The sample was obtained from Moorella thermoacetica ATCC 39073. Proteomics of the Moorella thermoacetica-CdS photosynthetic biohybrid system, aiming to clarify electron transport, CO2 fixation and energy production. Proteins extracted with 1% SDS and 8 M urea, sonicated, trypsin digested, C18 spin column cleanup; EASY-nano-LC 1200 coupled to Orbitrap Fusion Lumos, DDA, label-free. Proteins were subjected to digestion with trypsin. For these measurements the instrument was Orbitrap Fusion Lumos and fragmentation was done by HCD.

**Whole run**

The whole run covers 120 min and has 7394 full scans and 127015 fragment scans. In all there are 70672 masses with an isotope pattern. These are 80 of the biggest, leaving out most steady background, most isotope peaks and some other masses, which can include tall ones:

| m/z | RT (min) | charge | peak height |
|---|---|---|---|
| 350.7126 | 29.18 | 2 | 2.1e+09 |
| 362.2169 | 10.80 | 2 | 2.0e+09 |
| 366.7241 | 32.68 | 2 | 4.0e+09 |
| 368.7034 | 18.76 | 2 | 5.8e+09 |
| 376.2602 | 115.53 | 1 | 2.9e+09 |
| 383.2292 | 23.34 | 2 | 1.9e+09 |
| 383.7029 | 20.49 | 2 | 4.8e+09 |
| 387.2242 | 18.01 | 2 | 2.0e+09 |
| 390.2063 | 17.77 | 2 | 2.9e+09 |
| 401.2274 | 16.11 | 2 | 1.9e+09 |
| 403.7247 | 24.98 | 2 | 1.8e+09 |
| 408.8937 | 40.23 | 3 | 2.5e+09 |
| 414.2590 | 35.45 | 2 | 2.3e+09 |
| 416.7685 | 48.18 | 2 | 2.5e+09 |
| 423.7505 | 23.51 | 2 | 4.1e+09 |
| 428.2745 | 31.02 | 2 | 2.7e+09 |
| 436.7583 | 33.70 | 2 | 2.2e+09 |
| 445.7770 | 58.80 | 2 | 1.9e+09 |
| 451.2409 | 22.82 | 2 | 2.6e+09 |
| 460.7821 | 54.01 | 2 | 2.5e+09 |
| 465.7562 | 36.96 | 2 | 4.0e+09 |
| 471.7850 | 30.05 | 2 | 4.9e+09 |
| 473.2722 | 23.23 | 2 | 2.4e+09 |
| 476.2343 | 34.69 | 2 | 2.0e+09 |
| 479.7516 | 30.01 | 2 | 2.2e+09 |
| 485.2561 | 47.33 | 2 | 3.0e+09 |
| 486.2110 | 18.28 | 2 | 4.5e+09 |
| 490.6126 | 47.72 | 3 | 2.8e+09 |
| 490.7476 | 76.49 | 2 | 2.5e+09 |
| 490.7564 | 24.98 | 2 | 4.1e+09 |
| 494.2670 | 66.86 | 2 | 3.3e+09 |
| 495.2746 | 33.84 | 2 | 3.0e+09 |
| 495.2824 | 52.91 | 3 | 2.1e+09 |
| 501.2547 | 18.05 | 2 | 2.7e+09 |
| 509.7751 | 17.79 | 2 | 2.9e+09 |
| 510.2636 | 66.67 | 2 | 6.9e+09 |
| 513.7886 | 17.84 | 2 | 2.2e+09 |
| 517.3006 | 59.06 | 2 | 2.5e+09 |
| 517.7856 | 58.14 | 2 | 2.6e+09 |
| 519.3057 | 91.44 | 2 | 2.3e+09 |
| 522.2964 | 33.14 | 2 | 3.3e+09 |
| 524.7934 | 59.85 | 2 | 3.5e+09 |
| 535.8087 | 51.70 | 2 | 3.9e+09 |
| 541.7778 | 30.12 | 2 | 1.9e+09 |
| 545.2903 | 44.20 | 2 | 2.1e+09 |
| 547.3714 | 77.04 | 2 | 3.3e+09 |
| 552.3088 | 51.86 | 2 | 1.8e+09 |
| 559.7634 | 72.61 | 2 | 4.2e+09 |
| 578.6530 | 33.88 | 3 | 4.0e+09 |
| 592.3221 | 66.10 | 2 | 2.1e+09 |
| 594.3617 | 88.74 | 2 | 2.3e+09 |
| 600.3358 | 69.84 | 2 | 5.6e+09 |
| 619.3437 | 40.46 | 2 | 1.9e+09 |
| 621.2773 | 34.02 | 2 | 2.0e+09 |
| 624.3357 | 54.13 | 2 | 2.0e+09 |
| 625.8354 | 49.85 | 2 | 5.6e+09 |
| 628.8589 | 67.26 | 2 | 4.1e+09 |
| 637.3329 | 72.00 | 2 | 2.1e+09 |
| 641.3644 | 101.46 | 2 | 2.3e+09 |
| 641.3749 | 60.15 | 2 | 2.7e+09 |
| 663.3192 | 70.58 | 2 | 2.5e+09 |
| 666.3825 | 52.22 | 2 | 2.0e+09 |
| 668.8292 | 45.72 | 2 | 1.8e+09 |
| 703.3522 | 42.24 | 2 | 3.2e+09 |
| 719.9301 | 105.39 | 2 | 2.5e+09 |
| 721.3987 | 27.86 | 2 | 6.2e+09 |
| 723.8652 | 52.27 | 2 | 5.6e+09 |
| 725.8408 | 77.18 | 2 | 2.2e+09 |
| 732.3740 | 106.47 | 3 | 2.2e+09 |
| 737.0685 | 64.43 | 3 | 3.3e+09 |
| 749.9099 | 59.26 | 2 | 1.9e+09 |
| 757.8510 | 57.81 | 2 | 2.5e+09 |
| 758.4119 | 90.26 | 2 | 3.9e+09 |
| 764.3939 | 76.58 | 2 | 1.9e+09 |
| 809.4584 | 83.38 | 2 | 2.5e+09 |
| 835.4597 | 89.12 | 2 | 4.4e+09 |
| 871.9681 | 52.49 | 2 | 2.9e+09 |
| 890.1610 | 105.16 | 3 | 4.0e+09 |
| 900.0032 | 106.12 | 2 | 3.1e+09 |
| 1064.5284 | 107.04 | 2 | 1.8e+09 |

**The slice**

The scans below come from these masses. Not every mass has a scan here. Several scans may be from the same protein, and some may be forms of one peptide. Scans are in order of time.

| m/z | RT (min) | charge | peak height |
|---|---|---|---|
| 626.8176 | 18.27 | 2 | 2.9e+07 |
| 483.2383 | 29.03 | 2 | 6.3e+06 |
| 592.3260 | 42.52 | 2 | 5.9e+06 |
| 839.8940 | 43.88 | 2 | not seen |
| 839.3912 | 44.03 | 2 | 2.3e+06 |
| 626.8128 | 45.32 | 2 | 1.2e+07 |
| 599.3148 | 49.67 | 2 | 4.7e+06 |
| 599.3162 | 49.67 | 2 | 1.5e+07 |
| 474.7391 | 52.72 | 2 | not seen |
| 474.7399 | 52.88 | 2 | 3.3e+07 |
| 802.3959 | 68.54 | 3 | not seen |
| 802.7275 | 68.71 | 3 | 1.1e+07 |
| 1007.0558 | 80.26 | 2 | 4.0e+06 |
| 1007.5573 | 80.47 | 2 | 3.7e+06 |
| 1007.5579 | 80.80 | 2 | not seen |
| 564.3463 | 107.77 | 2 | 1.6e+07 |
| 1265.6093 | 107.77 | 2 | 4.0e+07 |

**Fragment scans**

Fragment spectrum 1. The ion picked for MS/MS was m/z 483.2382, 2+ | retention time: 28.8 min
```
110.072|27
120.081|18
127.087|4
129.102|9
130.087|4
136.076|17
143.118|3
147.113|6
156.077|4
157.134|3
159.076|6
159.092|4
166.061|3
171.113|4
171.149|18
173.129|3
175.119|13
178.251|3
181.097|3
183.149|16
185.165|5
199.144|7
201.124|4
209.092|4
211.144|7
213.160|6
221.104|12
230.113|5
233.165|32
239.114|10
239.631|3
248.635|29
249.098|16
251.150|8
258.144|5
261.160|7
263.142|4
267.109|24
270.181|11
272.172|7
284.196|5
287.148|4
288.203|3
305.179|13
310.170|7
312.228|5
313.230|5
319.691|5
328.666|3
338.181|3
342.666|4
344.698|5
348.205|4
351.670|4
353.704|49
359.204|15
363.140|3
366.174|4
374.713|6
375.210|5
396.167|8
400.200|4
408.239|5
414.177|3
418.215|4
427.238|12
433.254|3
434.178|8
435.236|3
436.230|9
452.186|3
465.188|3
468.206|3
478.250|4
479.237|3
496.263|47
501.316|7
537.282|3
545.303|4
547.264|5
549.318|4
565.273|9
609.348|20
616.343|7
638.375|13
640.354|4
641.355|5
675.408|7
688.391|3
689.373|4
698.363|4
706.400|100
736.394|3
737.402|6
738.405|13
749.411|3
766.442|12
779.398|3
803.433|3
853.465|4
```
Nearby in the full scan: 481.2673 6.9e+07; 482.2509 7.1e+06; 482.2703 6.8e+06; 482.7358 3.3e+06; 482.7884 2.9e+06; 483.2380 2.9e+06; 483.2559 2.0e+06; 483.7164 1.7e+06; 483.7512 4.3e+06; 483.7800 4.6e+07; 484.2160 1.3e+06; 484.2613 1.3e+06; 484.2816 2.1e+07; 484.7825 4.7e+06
Ion assignments: nothing assigned
Likeliest peptide: none found

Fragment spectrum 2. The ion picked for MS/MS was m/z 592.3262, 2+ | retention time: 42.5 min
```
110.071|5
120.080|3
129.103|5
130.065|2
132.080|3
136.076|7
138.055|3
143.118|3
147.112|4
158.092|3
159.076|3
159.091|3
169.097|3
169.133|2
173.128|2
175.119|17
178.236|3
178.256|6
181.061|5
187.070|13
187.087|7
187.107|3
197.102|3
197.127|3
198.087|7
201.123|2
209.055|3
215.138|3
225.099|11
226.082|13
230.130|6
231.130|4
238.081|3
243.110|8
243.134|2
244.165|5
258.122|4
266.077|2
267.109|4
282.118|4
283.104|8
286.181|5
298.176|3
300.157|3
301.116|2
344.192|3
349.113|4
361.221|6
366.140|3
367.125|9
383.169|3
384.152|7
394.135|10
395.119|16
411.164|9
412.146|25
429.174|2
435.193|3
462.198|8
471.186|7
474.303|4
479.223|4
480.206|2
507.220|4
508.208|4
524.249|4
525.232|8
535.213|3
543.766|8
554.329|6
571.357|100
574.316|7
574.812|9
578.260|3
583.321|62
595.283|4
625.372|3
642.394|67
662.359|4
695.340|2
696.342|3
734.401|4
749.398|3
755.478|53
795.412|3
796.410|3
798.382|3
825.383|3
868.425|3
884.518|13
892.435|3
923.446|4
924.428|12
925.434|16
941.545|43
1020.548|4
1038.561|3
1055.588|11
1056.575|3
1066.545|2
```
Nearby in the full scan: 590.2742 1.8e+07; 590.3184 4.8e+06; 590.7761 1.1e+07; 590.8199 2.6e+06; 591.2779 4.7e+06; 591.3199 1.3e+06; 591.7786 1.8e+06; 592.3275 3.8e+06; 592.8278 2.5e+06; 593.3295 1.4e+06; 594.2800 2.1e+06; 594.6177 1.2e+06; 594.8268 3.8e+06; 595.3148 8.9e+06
Ion assignments: 158.092 [y1-NH3+]; 159.076 [int(GE-CO)]; 169.097 [int(AP)]; 173.128 [int(LS-CO)]; 175.119 [y1+]; 187.070 [int(GE)]; 187.107 [int(SV)]; 201.123 [int(LS)]; 215.138 [int(EL-CO)]; 225.099 [b2-H2O+]; 226.082 [b2-NH3+]; 243.110 [b2+]; 243.134 [int(EL)]; 282.118 [b3-H2O+]; 283.104 [b3-NH3+]; 286.181 [y5++]; 298.176 [int(PLS)]; 300.157 [int(GEL)]; 301.116 [int(NGE)]; 344.192 [y3-NH3+]; 361.221 [y3+]; 411.164 [b4-H2O+]; 412.146 [b4-NH3+]; 429.174 [b4+]; 474.303 [y4+]; 524.249 [b5-H2O+]; 525.232 [b5-NH3+]; 554.329 [y5-NH3+]; 571.357 [y5+]; 583.321 [prec-H2O++]; 595.283 [b6-H2O+]; 625.372 [y6-NH3+]; 642.394 [y6+]; 755.478 [y7+]; 884.518 [y8+]; 941.545 [y9+]; 1038.561 [y10-NH3+]; 1055.588 [y10+]
Likeliest peptide: QNGELAPLSVR
How sure: 0.99
Protein: 3-phosphoshikimate 1-carboxyvinyltransferase (aroA, Q2RIU4)

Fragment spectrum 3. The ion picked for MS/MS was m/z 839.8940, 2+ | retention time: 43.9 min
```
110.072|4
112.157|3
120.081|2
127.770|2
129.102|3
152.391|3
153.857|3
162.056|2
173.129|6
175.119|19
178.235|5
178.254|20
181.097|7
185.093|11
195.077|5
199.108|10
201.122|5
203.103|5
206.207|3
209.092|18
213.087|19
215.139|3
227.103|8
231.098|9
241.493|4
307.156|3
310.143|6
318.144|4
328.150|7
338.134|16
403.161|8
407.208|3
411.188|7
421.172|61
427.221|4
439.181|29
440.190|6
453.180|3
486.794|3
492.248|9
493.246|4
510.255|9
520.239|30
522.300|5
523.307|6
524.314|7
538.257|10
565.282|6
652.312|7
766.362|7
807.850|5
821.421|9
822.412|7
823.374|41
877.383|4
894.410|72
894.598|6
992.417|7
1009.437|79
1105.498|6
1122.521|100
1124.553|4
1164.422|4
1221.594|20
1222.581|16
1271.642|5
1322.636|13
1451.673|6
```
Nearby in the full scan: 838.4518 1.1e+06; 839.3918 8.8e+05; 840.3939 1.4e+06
Ion assignments: 173.129 [int(TV-CO)]; 175.119 [y1+]; 185.093 [int(TT-H2O)]; 199.108 [a2+]; 201.122 [int(TV)]; 203.103 [int(TT)]; 209.092 [b2-H2O+]; 213.087 [int(ET-H2O)]; 227.103 [b2+]; 231.098 [int(ET)]; 328.150 [a3+]; 338.134 [b3-H2O+]; 407.208 [y3+]; 427.221 [int(PETV)]; 439.181 [b4-H2O+]; 538.257 [b5-H2O+]; 565.282 [y5+]; 652.312 [y6+]; 823.374 [y8+]; 877.383 [y9-NH3+]; 894.410 [y9+]; 992.417 [y10-NH3+]; 1009.437 [y10+]; 1105.498 [y11-NH3+]; 1122.521 [y11+]; 1221.594 [y12+]; 1322.636 [y13+]; 1451.673 [y14+]
Likeliest peptide: EPETVLDAGNSGTTMR selected as M+1
How sure: 0.99
Protein: 3-phosphoshikimate 1-carboxyvinyltransferase (aroA, Q2RIU4)

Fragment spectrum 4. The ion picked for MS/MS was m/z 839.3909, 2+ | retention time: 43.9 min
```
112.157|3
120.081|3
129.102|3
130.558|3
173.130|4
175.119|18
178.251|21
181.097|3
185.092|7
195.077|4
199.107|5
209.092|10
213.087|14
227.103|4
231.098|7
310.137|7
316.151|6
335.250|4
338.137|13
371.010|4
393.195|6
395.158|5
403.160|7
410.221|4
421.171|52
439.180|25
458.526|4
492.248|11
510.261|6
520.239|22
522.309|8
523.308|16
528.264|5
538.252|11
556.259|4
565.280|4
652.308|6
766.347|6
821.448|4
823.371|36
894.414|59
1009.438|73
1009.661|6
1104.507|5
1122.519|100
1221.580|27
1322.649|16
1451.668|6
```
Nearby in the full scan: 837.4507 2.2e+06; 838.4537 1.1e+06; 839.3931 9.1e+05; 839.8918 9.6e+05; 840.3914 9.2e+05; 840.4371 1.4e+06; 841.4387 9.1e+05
Ion assignments: 175.119 [y1+]; 199.107 [a2+]; 209.092 [b2-H2O+]; 213.087 [int(ET-H2O)]; 227.103 [b2+]; 231.098 [int(ET)]; 338.137 [b3-H2O+]; 439.180 [b4-H2O+]; 528.264 [a5+]; 538.252 [b5-H2O+]; 556.259 [b5+]; 565.280 [y5+]; 652.308 [y6+]; 766.347 [y7+]; 823.371 [y8+]; 894.414 [y9+]; 1009.438 [y10+]; 1104.507 [y11-H2O+]; 1122.519 [y11+]; 1221.580 [y12+]; 1322.649 [y13+]; 1451.668 [y14+]
Likeliest peptide: EPETVLDAGNSGTTMR
How sure: 0.99
Protein: 3-phosphoshikimate 1-carboxyvinyltransferase (aroA, Q2RIU4)

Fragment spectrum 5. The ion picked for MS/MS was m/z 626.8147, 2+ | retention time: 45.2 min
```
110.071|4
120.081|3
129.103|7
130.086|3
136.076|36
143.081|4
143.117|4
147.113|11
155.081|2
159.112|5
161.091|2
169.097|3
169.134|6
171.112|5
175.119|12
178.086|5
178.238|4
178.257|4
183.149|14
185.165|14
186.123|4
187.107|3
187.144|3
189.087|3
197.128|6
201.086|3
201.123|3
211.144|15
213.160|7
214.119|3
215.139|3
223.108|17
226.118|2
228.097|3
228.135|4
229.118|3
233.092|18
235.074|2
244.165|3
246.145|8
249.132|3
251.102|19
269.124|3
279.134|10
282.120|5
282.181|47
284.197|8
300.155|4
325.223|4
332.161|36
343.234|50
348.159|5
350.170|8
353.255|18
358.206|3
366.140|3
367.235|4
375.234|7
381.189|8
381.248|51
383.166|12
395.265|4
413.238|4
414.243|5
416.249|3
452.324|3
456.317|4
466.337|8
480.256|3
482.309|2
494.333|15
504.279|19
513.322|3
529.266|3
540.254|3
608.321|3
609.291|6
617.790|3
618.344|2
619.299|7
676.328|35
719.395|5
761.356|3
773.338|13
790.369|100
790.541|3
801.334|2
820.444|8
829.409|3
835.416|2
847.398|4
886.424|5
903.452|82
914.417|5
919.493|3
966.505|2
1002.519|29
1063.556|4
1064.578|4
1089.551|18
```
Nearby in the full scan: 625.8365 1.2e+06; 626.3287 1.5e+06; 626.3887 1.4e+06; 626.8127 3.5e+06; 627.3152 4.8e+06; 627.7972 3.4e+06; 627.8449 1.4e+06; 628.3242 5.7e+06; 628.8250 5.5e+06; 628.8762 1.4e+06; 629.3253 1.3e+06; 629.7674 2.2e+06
Ion assignments: 136.076 [Y immonium]; 159.112 [int(SV-CO)]; 169.097 [int(SV-H2O)]; 175.119 [y1+]; 185.165 [int(VI-CO)]; 187.107 [int(SV)]; 201.123 [int(SL)]; 213.160 [int(VI)]; 223.108 [a2+]; 228.135 [int(IN)]; 233.092 [b2-H2O+]; 251.102 [b2+]; 332.161 [b3-H2O+]; 350.170 [b3+]; 358.206 [y3-NH3+]; 375.234 [y3+]; 504.279 [y4+]; 619.299 [y5+]; 676.328 [y6+]; 773.338 [y7-NH3+]; 790.369 [y7+]; 886.424 [y8-NH3+]; 903.452 [y8+]; 1002.519 [y9+]; 1089.551 [y10+]
Likeliest peptide: YSVINGDESLR
How sure: 0.99
Protein: 3-phosphoshikimate 1-carboxyvinyltransferase (aroA, Q2RIU4)

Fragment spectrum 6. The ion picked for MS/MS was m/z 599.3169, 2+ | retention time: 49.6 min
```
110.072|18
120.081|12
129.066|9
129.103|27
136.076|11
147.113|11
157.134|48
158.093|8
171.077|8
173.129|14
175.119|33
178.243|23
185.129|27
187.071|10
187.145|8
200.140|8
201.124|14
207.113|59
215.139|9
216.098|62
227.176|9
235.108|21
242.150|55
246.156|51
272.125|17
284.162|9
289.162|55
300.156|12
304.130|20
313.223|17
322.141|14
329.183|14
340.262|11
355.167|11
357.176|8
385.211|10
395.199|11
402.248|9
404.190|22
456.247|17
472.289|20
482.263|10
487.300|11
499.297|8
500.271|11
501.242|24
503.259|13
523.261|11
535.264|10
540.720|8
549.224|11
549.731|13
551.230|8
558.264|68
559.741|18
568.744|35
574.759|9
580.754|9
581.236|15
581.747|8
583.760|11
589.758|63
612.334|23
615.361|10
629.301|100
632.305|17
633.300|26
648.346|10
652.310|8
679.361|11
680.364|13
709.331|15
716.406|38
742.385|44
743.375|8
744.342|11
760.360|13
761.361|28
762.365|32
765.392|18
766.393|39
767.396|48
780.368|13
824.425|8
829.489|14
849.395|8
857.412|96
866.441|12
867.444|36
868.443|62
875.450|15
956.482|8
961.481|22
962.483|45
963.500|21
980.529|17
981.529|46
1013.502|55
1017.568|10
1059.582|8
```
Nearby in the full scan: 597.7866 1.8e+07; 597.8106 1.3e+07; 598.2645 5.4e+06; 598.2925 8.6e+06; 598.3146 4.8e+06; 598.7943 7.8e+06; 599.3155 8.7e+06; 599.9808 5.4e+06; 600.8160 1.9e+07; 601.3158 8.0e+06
Ion assignments: 157.134 [a2+]; 158.093 [y1-NH3+]; 175.119 [y1+]; 185.129 [b2+]; 242.150 [b3+]; 272.125 [int(GVD)]; 289.162 [y3+]; 300.156 [int(DIA)]; 357.176 [int(DIAG)]; 385.211 [int(LGVD)]; 404.190 [y4+]; 456.247 [b5+]; 501.242 [y5+]; 558.264 [y6+]; 629.301 [y7+]; 742.385 [y8+]; 857.412 [y9+]; 956.482 [y10+]; 1013.502 [y11+]
Likeliest peptide: ALGVDIAGPDGGR
How sure: 0.99
Protein: 3-phosphoshikimate 1-carboxyvinyltransferase (aroA, Q2RIU4)
Likely interfering peptide: SFSLQEAADAR (2+), giving 235.108 [b2+]; 246.156 [y2+]; 322.141 [b3+]; 503.259 [y5+]; 632.305 [y6+]; 760.360 [y7+]

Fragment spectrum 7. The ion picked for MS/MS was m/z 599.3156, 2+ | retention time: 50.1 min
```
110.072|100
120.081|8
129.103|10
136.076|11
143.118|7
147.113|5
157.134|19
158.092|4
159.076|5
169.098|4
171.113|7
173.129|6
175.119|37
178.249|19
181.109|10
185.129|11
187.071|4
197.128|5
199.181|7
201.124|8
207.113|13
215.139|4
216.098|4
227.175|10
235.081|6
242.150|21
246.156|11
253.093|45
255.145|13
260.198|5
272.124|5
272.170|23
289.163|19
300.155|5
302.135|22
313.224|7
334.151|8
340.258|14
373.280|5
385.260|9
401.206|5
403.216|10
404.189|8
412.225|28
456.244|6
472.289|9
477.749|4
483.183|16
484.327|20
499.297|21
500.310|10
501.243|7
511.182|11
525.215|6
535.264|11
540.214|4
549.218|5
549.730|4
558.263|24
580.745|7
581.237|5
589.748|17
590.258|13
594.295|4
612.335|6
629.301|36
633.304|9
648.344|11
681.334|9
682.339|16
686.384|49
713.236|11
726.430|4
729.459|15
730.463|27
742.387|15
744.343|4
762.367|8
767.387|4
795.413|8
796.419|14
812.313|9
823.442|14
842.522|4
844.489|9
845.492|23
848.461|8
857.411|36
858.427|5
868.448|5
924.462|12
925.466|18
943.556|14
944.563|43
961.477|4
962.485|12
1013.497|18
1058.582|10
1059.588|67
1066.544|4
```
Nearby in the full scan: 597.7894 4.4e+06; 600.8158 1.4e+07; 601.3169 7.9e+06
Same precursor as scan 6. Shared peaks include that scan's y3+, y4+, y5+, y6+, y7+, y8+, y9+ and y11+.
Ion assignments: 157.134 [a2+]; 158.092 [y1-NH3+]; 175.119 [y1+]; 185.129 [b2+]; 242.150 [b3+]; 289.163 [y3+]; 404.189 [y4+]; 456.244 [b5+]; 501.243 [y5+]; 558.263 [y6+]; 629.301 [y7+]; 742.387 [y8+]; 857.411 [y9+]; 1013.497 [y11+]
Likeliest peptide: ALGVDIAGPDGGR
How sure: 0.99
Protein: 3-phosphoshikimate 1-carboxyvinyltransferase (aroA, Q2RIU4)

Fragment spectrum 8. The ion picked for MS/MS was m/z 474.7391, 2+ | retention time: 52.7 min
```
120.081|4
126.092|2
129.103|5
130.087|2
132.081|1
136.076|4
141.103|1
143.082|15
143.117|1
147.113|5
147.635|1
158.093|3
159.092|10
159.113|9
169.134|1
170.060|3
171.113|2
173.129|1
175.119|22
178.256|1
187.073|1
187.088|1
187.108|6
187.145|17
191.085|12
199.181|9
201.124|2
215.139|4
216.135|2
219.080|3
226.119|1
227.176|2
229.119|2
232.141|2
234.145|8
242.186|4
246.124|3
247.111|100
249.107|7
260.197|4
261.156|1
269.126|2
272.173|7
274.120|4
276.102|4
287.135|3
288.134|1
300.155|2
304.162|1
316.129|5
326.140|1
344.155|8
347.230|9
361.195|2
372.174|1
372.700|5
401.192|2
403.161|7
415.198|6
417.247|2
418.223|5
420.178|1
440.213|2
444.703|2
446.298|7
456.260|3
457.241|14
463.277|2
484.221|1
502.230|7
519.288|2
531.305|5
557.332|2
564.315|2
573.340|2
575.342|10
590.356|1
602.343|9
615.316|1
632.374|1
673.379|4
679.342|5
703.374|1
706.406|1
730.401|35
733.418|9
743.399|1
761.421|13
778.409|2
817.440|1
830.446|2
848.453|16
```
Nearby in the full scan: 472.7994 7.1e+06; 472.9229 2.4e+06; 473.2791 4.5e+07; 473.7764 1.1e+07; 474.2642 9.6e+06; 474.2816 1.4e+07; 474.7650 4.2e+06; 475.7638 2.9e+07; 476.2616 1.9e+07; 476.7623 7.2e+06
Ion assignments: 158.093 [y1-NH3+]; 159.092 [W immonium]; 175.119 [y1+]; 191.085 [a2+]; 219.080 [b2+]; 232.141 [y2+]; 276.102 [b3+]; 401.192 [y3-NH3+]; 418.223 [y3+]; 531.305 [y4+]; 602.343 [y5+]; 673.379 [y6+]; 730.401 [y7+]
Likeliest peptide: SMGAAIWGR
How sure: 0.99
Protein: 3-phosphoshikimate 1-carboxyvinyltransferase (aroA, Q2RIU4)
Likely interfering peptide: VSWEVISK (2+), giving 147.113 [y1+]; 187.108 [b2+]; 234.145 [y2+]; 347.230 [y3+]; 446.298 [y4+]; 502.230 [b4+]; 575.342 [y5+]; 761.421 [y6+]; 848.453 [y7+]

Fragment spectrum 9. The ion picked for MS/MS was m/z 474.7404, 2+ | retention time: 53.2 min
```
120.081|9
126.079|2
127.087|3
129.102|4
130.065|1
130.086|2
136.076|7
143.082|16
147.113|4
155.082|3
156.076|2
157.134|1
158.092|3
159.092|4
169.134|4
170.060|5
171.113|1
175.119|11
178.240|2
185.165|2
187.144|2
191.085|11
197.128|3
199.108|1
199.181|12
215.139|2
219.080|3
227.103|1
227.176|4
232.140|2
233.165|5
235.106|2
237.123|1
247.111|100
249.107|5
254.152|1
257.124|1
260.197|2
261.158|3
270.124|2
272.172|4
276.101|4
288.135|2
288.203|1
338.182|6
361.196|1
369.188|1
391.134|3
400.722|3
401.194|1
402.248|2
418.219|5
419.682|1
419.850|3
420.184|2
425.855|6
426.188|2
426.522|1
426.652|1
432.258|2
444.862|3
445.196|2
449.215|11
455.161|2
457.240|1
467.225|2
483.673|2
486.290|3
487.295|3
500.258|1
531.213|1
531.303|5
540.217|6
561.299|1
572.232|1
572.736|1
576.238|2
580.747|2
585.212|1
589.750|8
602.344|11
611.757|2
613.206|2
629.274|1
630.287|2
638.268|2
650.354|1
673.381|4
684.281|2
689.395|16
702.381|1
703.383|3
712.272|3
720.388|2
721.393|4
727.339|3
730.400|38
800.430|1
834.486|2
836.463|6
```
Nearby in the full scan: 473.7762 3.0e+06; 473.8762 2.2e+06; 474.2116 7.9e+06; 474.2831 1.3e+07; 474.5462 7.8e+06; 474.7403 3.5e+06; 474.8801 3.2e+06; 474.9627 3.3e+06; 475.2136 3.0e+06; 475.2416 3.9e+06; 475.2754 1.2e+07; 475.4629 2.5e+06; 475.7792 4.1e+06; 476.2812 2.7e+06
The same precursor as scan 8. The peaks in common include scan 8's b3+, y1+, y2+, y3+, y4+, y5+, y6+ and y7+.
Ion assignments: 158.092 [y1-NH3+]; 159.092 [W immonium]; 175.119 [y1+]; 191.085 [a2+]; 219.080 [b2+]; 232.140 [y2+]; 276.101 [b3+]; 401.194 [y3-NH3+]; 418.219 [y3+]; 531.303 [y4+]; 602.344 [y5+]; 673.381 [y6+]; 730.400 [y7+]
Likeliest peptide: SMGAAIWGR
How sure: 0.99
Protein: 3-phosphoshikimate 1-carboxyvinyltransferase (aroA, Q2RIU4)

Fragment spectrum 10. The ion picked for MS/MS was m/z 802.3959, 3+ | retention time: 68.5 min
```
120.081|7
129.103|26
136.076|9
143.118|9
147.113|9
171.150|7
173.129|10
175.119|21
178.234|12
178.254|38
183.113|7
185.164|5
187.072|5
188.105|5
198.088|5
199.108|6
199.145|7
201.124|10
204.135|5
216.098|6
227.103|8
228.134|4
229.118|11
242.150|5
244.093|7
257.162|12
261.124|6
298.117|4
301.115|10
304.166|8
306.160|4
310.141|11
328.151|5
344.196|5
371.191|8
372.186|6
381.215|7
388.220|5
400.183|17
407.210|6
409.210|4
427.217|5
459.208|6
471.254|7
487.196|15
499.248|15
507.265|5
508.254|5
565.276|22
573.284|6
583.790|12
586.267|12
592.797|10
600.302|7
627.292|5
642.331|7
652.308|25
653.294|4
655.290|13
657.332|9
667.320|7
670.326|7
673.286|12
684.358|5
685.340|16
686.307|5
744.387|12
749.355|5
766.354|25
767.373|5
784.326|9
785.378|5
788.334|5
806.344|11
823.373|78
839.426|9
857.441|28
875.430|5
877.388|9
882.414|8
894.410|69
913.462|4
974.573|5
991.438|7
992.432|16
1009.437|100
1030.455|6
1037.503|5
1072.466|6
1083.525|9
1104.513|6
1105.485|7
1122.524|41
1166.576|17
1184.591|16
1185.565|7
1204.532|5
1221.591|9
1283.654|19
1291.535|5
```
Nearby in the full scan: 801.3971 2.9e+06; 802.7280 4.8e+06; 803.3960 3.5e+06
Against scan 4, this peptide measures about 727.40 Da heavier. Recurring here: scan 4's y5+, y6+, y7+, y8+, y9+, y10+, y11+ and y12+. Shifted by that mass: scan 4's b5+ to 1283.654 (b13+ here).
Ion assignments: 173.129 [int(SL-CO)]; 175.119 [y1+]; 183.113 [int(SL-H2O)]; 187.072 [int(DA)]; 199.108 [int(EP-CO)]; 201.124 [int(SL)]; 227.103 [int(EP)]; 228.134 [int(GGL)]; 229.118 [int(LD)]; 244.093 [int(DAG)]; 306.160 [y2+]; 310.141 [int(PET-H2O)]; 328.151 [int(PET)]; 372.186 [a5+]; 400.183 [b5+]; 407.210 [y3+]; 427.217 [int(PETV)]; 508.254 [y4+]; 565.276 [y5+]; 583.790 [b12-H2O++]; 592.797 [b12++]; 600.302 [b7+]; 642.331 [b13++]; 652.308 [y6+]; 766.354 [y7+]; 806.344 [y8-NH3+]; 823.373 [y8+]; 839.426 [b9-H2O+]; 857.441 [b9+]; 877.388 [y9-NH3+]; 894.410 [y9+]; 991.438 [y10-H2O+]; 1009.437 [y10+]; 1083.525 [b11+]; 1104.513 [y11-H2O+]; 1105.485 [y11-NH3+]; 1122.524 [y11+]; 1166.576 [b12-H2O+]; 1184.591 [b12+]; 1221.591 [y12+]; 1283.654 [b13+]
Likeliest peptide: GGGLDSLKEPETVLDAGNSGTTMR
How sure: 0.99
Protein: 3-phosphoshikimate 1-carboxyvinyltransferase (aroA, Q2RIU4)

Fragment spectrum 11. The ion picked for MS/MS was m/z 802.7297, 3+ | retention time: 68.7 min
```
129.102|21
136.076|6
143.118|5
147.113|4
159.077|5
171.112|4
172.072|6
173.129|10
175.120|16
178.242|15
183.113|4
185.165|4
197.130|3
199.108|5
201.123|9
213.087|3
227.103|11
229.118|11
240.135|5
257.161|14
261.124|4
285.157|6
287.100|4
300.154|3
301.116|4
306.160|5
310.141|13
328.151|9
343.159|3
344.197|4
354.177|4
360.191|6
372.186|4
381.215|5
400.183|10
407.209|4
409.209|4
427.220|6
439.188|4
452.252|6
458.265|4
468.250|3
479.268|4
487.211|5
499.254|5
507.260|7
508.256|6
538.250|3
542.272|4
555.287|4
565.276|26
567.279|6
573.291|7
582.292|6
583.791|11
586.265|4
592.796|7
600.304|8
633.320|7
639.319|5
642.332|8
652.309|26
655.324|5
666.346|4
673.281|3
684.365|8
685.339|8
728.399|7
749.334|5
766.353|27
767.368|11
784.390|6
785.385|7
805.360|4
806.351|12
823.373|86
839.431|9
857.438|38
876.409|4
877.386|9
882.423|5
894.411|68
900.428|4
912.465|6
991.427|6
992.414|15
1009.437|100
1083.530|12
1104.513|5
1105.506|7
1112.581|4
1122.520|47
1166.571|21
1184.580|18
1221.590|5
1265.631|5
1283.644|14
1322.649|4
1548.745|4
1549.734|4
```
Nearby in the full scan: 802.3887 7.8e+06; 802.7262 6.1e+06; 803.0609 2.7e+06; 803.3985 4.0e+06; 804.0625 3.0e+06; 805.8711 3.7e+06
Ion assignments: 143.118 [int(GL-CO)]; 159.077 [int(GT)]; 171.112 [int(GL)]; 172.072 [b3+]; 173.129 [int(SL-CO)]; 175.120 [y1+]; 183.113 [int(SL-H2O)]; 199.108 [int(EP-CO)]; 201.123 [int(SL)]; 227.103 [int(EP)]; 229.118 [int(LD)]; 257.161 [a4+]; 285.157 [b4+]; 300.154 [int(LDA)]; 306.160 [y2+]; 310.141 [int(PET-H2O)]; 328.151 [int(PET)]; 343.159 [int(GGLD)]; 372.186 [a5+]; 400.183 [b5+]; 407.209 [y3+]; 427.220 [int(PETV)]; 458.265 [int(SLKE)]; 487.211 [b6+]; 508.256 [y4+]; 542.272 [b11++]; 565.276 [y5+]; 582.292 [b7-H2O+]; 583.791 [b12-H2O++]; 592.796 [b12++]; 600.304 [b7+]; 633.320 [b13-H2O++]; 642.332 [b13++]; 652.309 [y6+]; 728.399 [b8+]; 749.334 [y7-NH3+]; 766.353 [y7+]; 805.360 [y8-H2O+]; 806.351 [y8-NH3+]; 823.373 [y8+]; 839.431 [b9-H2O+]; 857.438 [b9+]; 876.409 [y9-H2O+]; 877.386 [y9-NH3+]; 894.411 [y9+]; 991.427 [y10-H2O+]; 992.414 [y10-NH3+]; 1009.437 [y10+]; 1083.530 [b11+]; 1104.513 [y11-H2O+]; 1105.506 [y11-NH3+]; 1122.520 [y11+]; 1166.571 [b12-H2O+]; 1184.580 [b12+]; 1221.590 [y12+]; 1265.631 [b13-H2O+]; 1283.644 [b13+]; 1322.649 [y13+]; 1548.745 [y15+]
Likeliest peptide: GGGLDSLKEPETVLDAGNSGTTMR selected as M+1
How sure: 0.99
Protein: 3-phosphoshikimate 1-carboxyvinyltransferase (aroA, Q2RIU4)

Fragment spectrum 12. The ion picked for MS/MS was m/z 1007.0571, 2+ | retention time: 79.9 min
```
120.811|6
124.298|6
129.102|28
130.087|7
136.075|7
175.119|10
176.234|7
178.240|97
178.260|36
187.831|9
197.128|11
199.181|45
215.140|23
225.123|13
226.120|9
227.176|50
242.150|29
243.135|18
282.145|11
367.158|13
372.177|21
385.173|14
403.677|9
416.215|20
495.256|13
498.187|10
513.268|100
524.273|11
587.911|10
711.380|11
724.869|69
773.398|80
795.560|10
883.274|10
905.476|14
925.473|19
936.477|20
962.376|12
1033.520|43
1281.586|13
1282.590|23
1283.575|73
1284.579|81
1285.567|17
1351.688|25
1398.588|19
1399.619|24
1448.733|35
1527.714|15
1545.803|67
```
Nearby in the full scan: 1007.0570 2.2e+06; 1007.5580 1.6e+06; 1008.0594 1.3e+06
Ion assignments: 129.102 [y1-H2O+]; 130.087 [y1-NH3+]; 199.181 [a2+]; 215.140 [int(LE-CO)]; 225.123 [int(LE-H2O)]; 226.120 [int(QP)]; 227.176 [b2+]; 242.150 [int(IQ)]; 243.135 [int(LE)]; 282.145 [int(PPS)]; 416.215 [y4+]; 495.256 [y5-H2O+]; 513.268 [y5+]; 524.273 [int(PPSLE)]; 724.869 [y14++]; 773.398 [y15++]; 925.473 [y9+]; 1351.688 [y13+]; 1448.733 [y14+]; 1545.803 [y15+]
Likeliest peptide: LIIQPPPSLEGNIQPPGDK
How sure: 0.90
Protein: 3-phosphoshikimate 1-carboxyvinyltransferase (aroA, Q2RIU4)

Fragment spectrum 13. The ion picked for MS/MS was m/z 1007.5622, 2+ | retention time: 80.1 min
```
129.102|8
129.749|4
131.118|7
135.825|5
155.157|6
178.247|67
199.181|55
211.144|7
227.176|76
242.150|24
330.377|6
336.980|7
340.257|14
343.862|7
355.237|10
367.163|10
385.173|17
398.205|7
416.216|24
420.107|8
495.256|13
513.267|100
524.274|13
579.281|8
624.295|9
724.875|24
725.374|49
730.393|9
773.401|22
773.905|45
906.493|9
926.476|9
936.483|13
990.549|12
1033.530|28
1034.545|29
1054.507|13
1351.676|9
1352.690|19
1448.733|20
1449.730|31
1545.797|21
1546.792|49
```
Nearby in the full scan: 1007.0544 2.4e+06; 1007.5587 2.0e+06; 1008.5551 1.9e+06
Ion assignments: 129.102 [y1-H2O+]; 199.181 [a2+]; 227.176 [b2+]; 242.150 [int(IQ)]; 340.257 [b3+]; 355.237 [int(IIQ)]; 367.163 [int(PPGD)]; 398.205 [y4-H2O+]; 416.216 [y4+]; 495.256 [y5-H2O+]; 513.267 [y5+]; 524.274 [int(PPSLE)]; 624.295 [y6-NH3+]; 724.875 [y14++]; 725.374 [y14++ M+1]; 773.401 [y15++]; 773.905 [y15++ M+1]; 1054.507 [y10+]; 1351.676 [y13+]; 1352.690 [y13+ M+1]; 1448.733 [y14+]; 1449.730 [y14+ M+1]; 1545.797 [y15+]; 1546.792 [y15+ M+1]
Likeliest peptide: LIIQPPPSLEGNIQPPGDK selected as M+1
How sure: 0.90
Protein: 3-phosphoshikimate 1-carboxyvinyltransferase (aroA, Q2RIU4)

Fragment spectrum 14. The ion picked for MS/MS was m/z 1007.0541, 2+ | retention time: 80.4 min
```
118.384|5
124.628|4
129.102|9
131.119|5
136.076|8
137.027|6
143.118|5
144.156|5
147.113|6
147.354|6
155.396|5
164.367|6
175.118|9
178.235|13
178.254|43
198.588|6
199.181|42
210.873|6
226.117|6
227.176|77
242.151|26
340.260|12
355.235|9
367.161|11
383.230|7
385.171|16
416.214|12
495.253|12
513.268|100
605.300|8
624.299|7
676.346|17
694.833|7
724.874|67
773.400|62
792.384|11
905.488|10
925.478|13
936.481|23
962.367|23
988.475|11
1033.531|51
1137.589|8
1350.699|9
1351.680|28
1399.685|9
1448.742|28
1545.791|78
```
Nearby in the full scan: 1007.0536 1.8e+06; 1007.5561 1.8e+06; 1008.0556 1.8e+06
Same precursor as scan 12. Shared peaks include that scan's y4+, y5+, y9+, y13+, y14+, y14++, y15+ and y15++.
Ion assignments: 129.102 [y1-H2O+]; 147.113 [y1+]; 199.181 [a2+]; 226.117 [int(QP)]; 227.176 [b2+]; 242.151 [int(IQ)]; 340.260 [b3+]; 355.235 [int(IIQ)]; 367.161 [int(PPGD)]; 416.214 [y4+]; 495.253 [y5-H2O+]; 513.268 [y5+]; 624.299 [y6-NH3+]; 676.346 [y13++]; 724.874 [y14++]; 773.400 [y15++]; 925.478 [y9+]; 1351.680 [y13+]; 1448.742 [y14+]; 1545.791 [y15+]
Likeliest peptide: LIIQPPPSLEGNIQPPGDK
How sure: 0.99
Protein: 3-phosphoshikimate 1-carboxyvinyltransferase (aroA, Q2RIU4)

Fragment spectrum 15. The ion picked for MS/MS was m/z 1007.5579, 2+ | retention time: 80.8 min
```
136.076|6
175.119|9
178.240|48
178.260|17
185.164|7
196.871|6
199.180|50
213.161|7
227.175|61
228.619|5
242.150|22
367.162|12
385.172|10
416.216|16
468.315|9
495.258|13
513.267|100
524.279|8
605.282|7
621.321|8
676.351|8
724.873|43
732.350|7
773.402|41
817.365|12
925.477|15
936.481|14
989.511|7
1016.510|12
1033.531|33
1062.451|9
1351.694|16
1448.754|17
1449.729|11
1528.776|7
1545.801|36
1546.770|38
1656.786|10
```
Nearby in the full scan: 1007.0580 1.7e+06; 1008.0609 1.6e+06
Ion assignments: 199.180 [a2+]; 227.175 [b2+]; 242.150 [int(IQ)]; 367.162 [int(PPGD)]; 416.216 [y4+]; 468.315 [b4+]; 495.258 [y5-H2O+]; 513.267 [y5+]; 676.351 [y13++]; 724.873 [y14++]; 773.402 [y15++]; 925.477 [y9+]; 1351.694 [y13+]; 1448.754 [y14+]; 1528.776 [y15-NH3+]; 1545.801 [y15+]
Likeliest peptide: LIIQPPPSLEGNIQPPGDK selected as M+1
How sure: 0.90
Protein: 3-phosphoshikimate 1-carboxyvinyltransferase (aroA, Q2RIU4)

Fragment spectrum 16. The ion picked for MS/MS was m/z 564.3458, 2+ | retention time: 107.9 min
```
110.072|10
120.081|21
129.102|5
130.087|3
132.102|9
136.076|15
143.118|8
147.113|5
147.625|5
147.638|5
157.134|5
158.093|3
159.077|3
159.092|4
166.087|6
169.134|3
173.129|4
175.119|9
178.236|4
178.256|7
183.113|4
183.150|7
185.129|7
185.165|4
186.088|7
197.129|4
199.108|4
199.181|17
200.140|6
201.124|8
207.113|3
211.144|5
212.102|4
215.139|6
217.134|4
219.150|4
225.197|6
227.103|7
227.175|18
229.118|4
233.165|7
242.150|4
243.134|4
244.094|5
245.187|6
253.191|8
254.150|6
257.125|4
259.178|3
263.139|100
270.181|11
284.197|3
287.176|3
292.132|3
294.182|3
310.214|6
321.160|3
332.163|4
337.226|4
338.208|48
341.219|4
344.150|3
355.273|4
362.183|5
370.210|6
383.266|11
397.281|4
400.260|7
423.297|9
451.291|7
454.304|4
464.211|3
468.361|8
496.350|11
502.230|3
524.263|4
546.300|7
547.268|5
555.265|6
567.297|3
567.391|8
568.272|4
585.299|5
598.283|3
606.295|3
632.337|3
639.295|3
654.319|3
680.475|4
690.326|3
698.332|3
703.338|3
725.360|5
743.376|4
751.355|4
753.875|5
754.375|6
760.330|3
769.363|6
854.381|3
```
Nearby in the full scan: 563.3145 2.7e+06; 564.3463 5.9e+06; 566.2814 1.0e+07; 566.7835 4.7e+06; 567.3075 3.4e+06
Ion assignments: 120.081 [F immonium]; 166.087 [y1+]; 199.181 [a2+]; 227.175 [b2+]; 242.150 [int(LAG)]; 257.125 [int(AGQ)]; 263.139 [y2+]; 270.181 [int(LGV)]; 284.197 [int(LLG)]; 341.219 [int(GVLA)]; 370.210 [int(LAGQ)]; 383.266 [int(LLGV)]; 397.281 [b4+]; 496.350 [b5+]; 502.230 [y5-NH3+]; 632.337 [y6+]; 680.475 [b7+]
Likeliest peptide: LLLGVLAGQPF
How sure: 0.99
Protein: 3-phosphoshikimate 1-carboxyvinyltransferase (aroA, Q2RIU4)

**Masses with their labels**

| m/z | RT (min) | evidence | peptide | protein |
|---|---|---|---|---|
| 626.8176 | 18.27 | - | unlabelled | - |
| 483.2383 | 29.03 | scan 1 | unlabelled | - |
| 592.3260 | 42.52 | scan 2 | QNGELAPLSVR | aroA |
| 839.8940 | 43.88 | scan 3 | EPETVLDAGNSGTTMR selected as M+1 | aroA |
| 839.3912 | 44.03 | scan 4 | EPETVLDAGNSGTTMR | aroA |
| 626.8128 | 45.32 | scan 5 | YSVINGDESLR | aroA |
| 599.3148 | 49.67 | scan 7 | ALGVDIAGPDGGR | aroA |
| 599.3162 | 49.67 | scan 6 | ALGVDIAGPDGGR | aroA |
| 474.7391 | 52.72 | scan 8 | SMGAAIWGR | aroA |
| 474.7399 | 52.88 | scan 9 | SMGAAIWGR | aroA |
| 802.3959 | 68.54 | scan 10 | GGGLDSLKEPETVLDAGNSGTTMR | aroA |
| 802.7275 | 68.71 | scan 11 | GGGLDSLKEPETVLDAGNSGTTMR selected as M+1 | aroA |
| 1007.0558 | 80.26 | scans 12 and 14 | LIIQPPPSLEGNIQPPGDK | aroA |
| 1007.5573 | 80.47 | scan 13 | LIIQPPPSLEGNIQPPGDK selected as M+1 | aroA |
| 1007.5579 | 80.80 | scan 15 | LIIQPPPSLEGNIQPPGDK selected as M+1 | aroA |
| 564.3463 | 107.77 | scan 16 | LLLGVLAGQPF | aroA |
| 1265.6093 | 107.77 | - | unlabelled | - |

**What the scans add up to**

- Scans 2, 3, 4, 5, 6, 7, 8, 9, 10, 11, 12, 13, 14, 15 and 16: 8 peptides of 3-phosphoshikimate 1-carboxyvinyltransferase (aroA, Q2RIU4). These scans cover residues 3-21, 58-70, 75-120 and 133-152 of its 435 residues.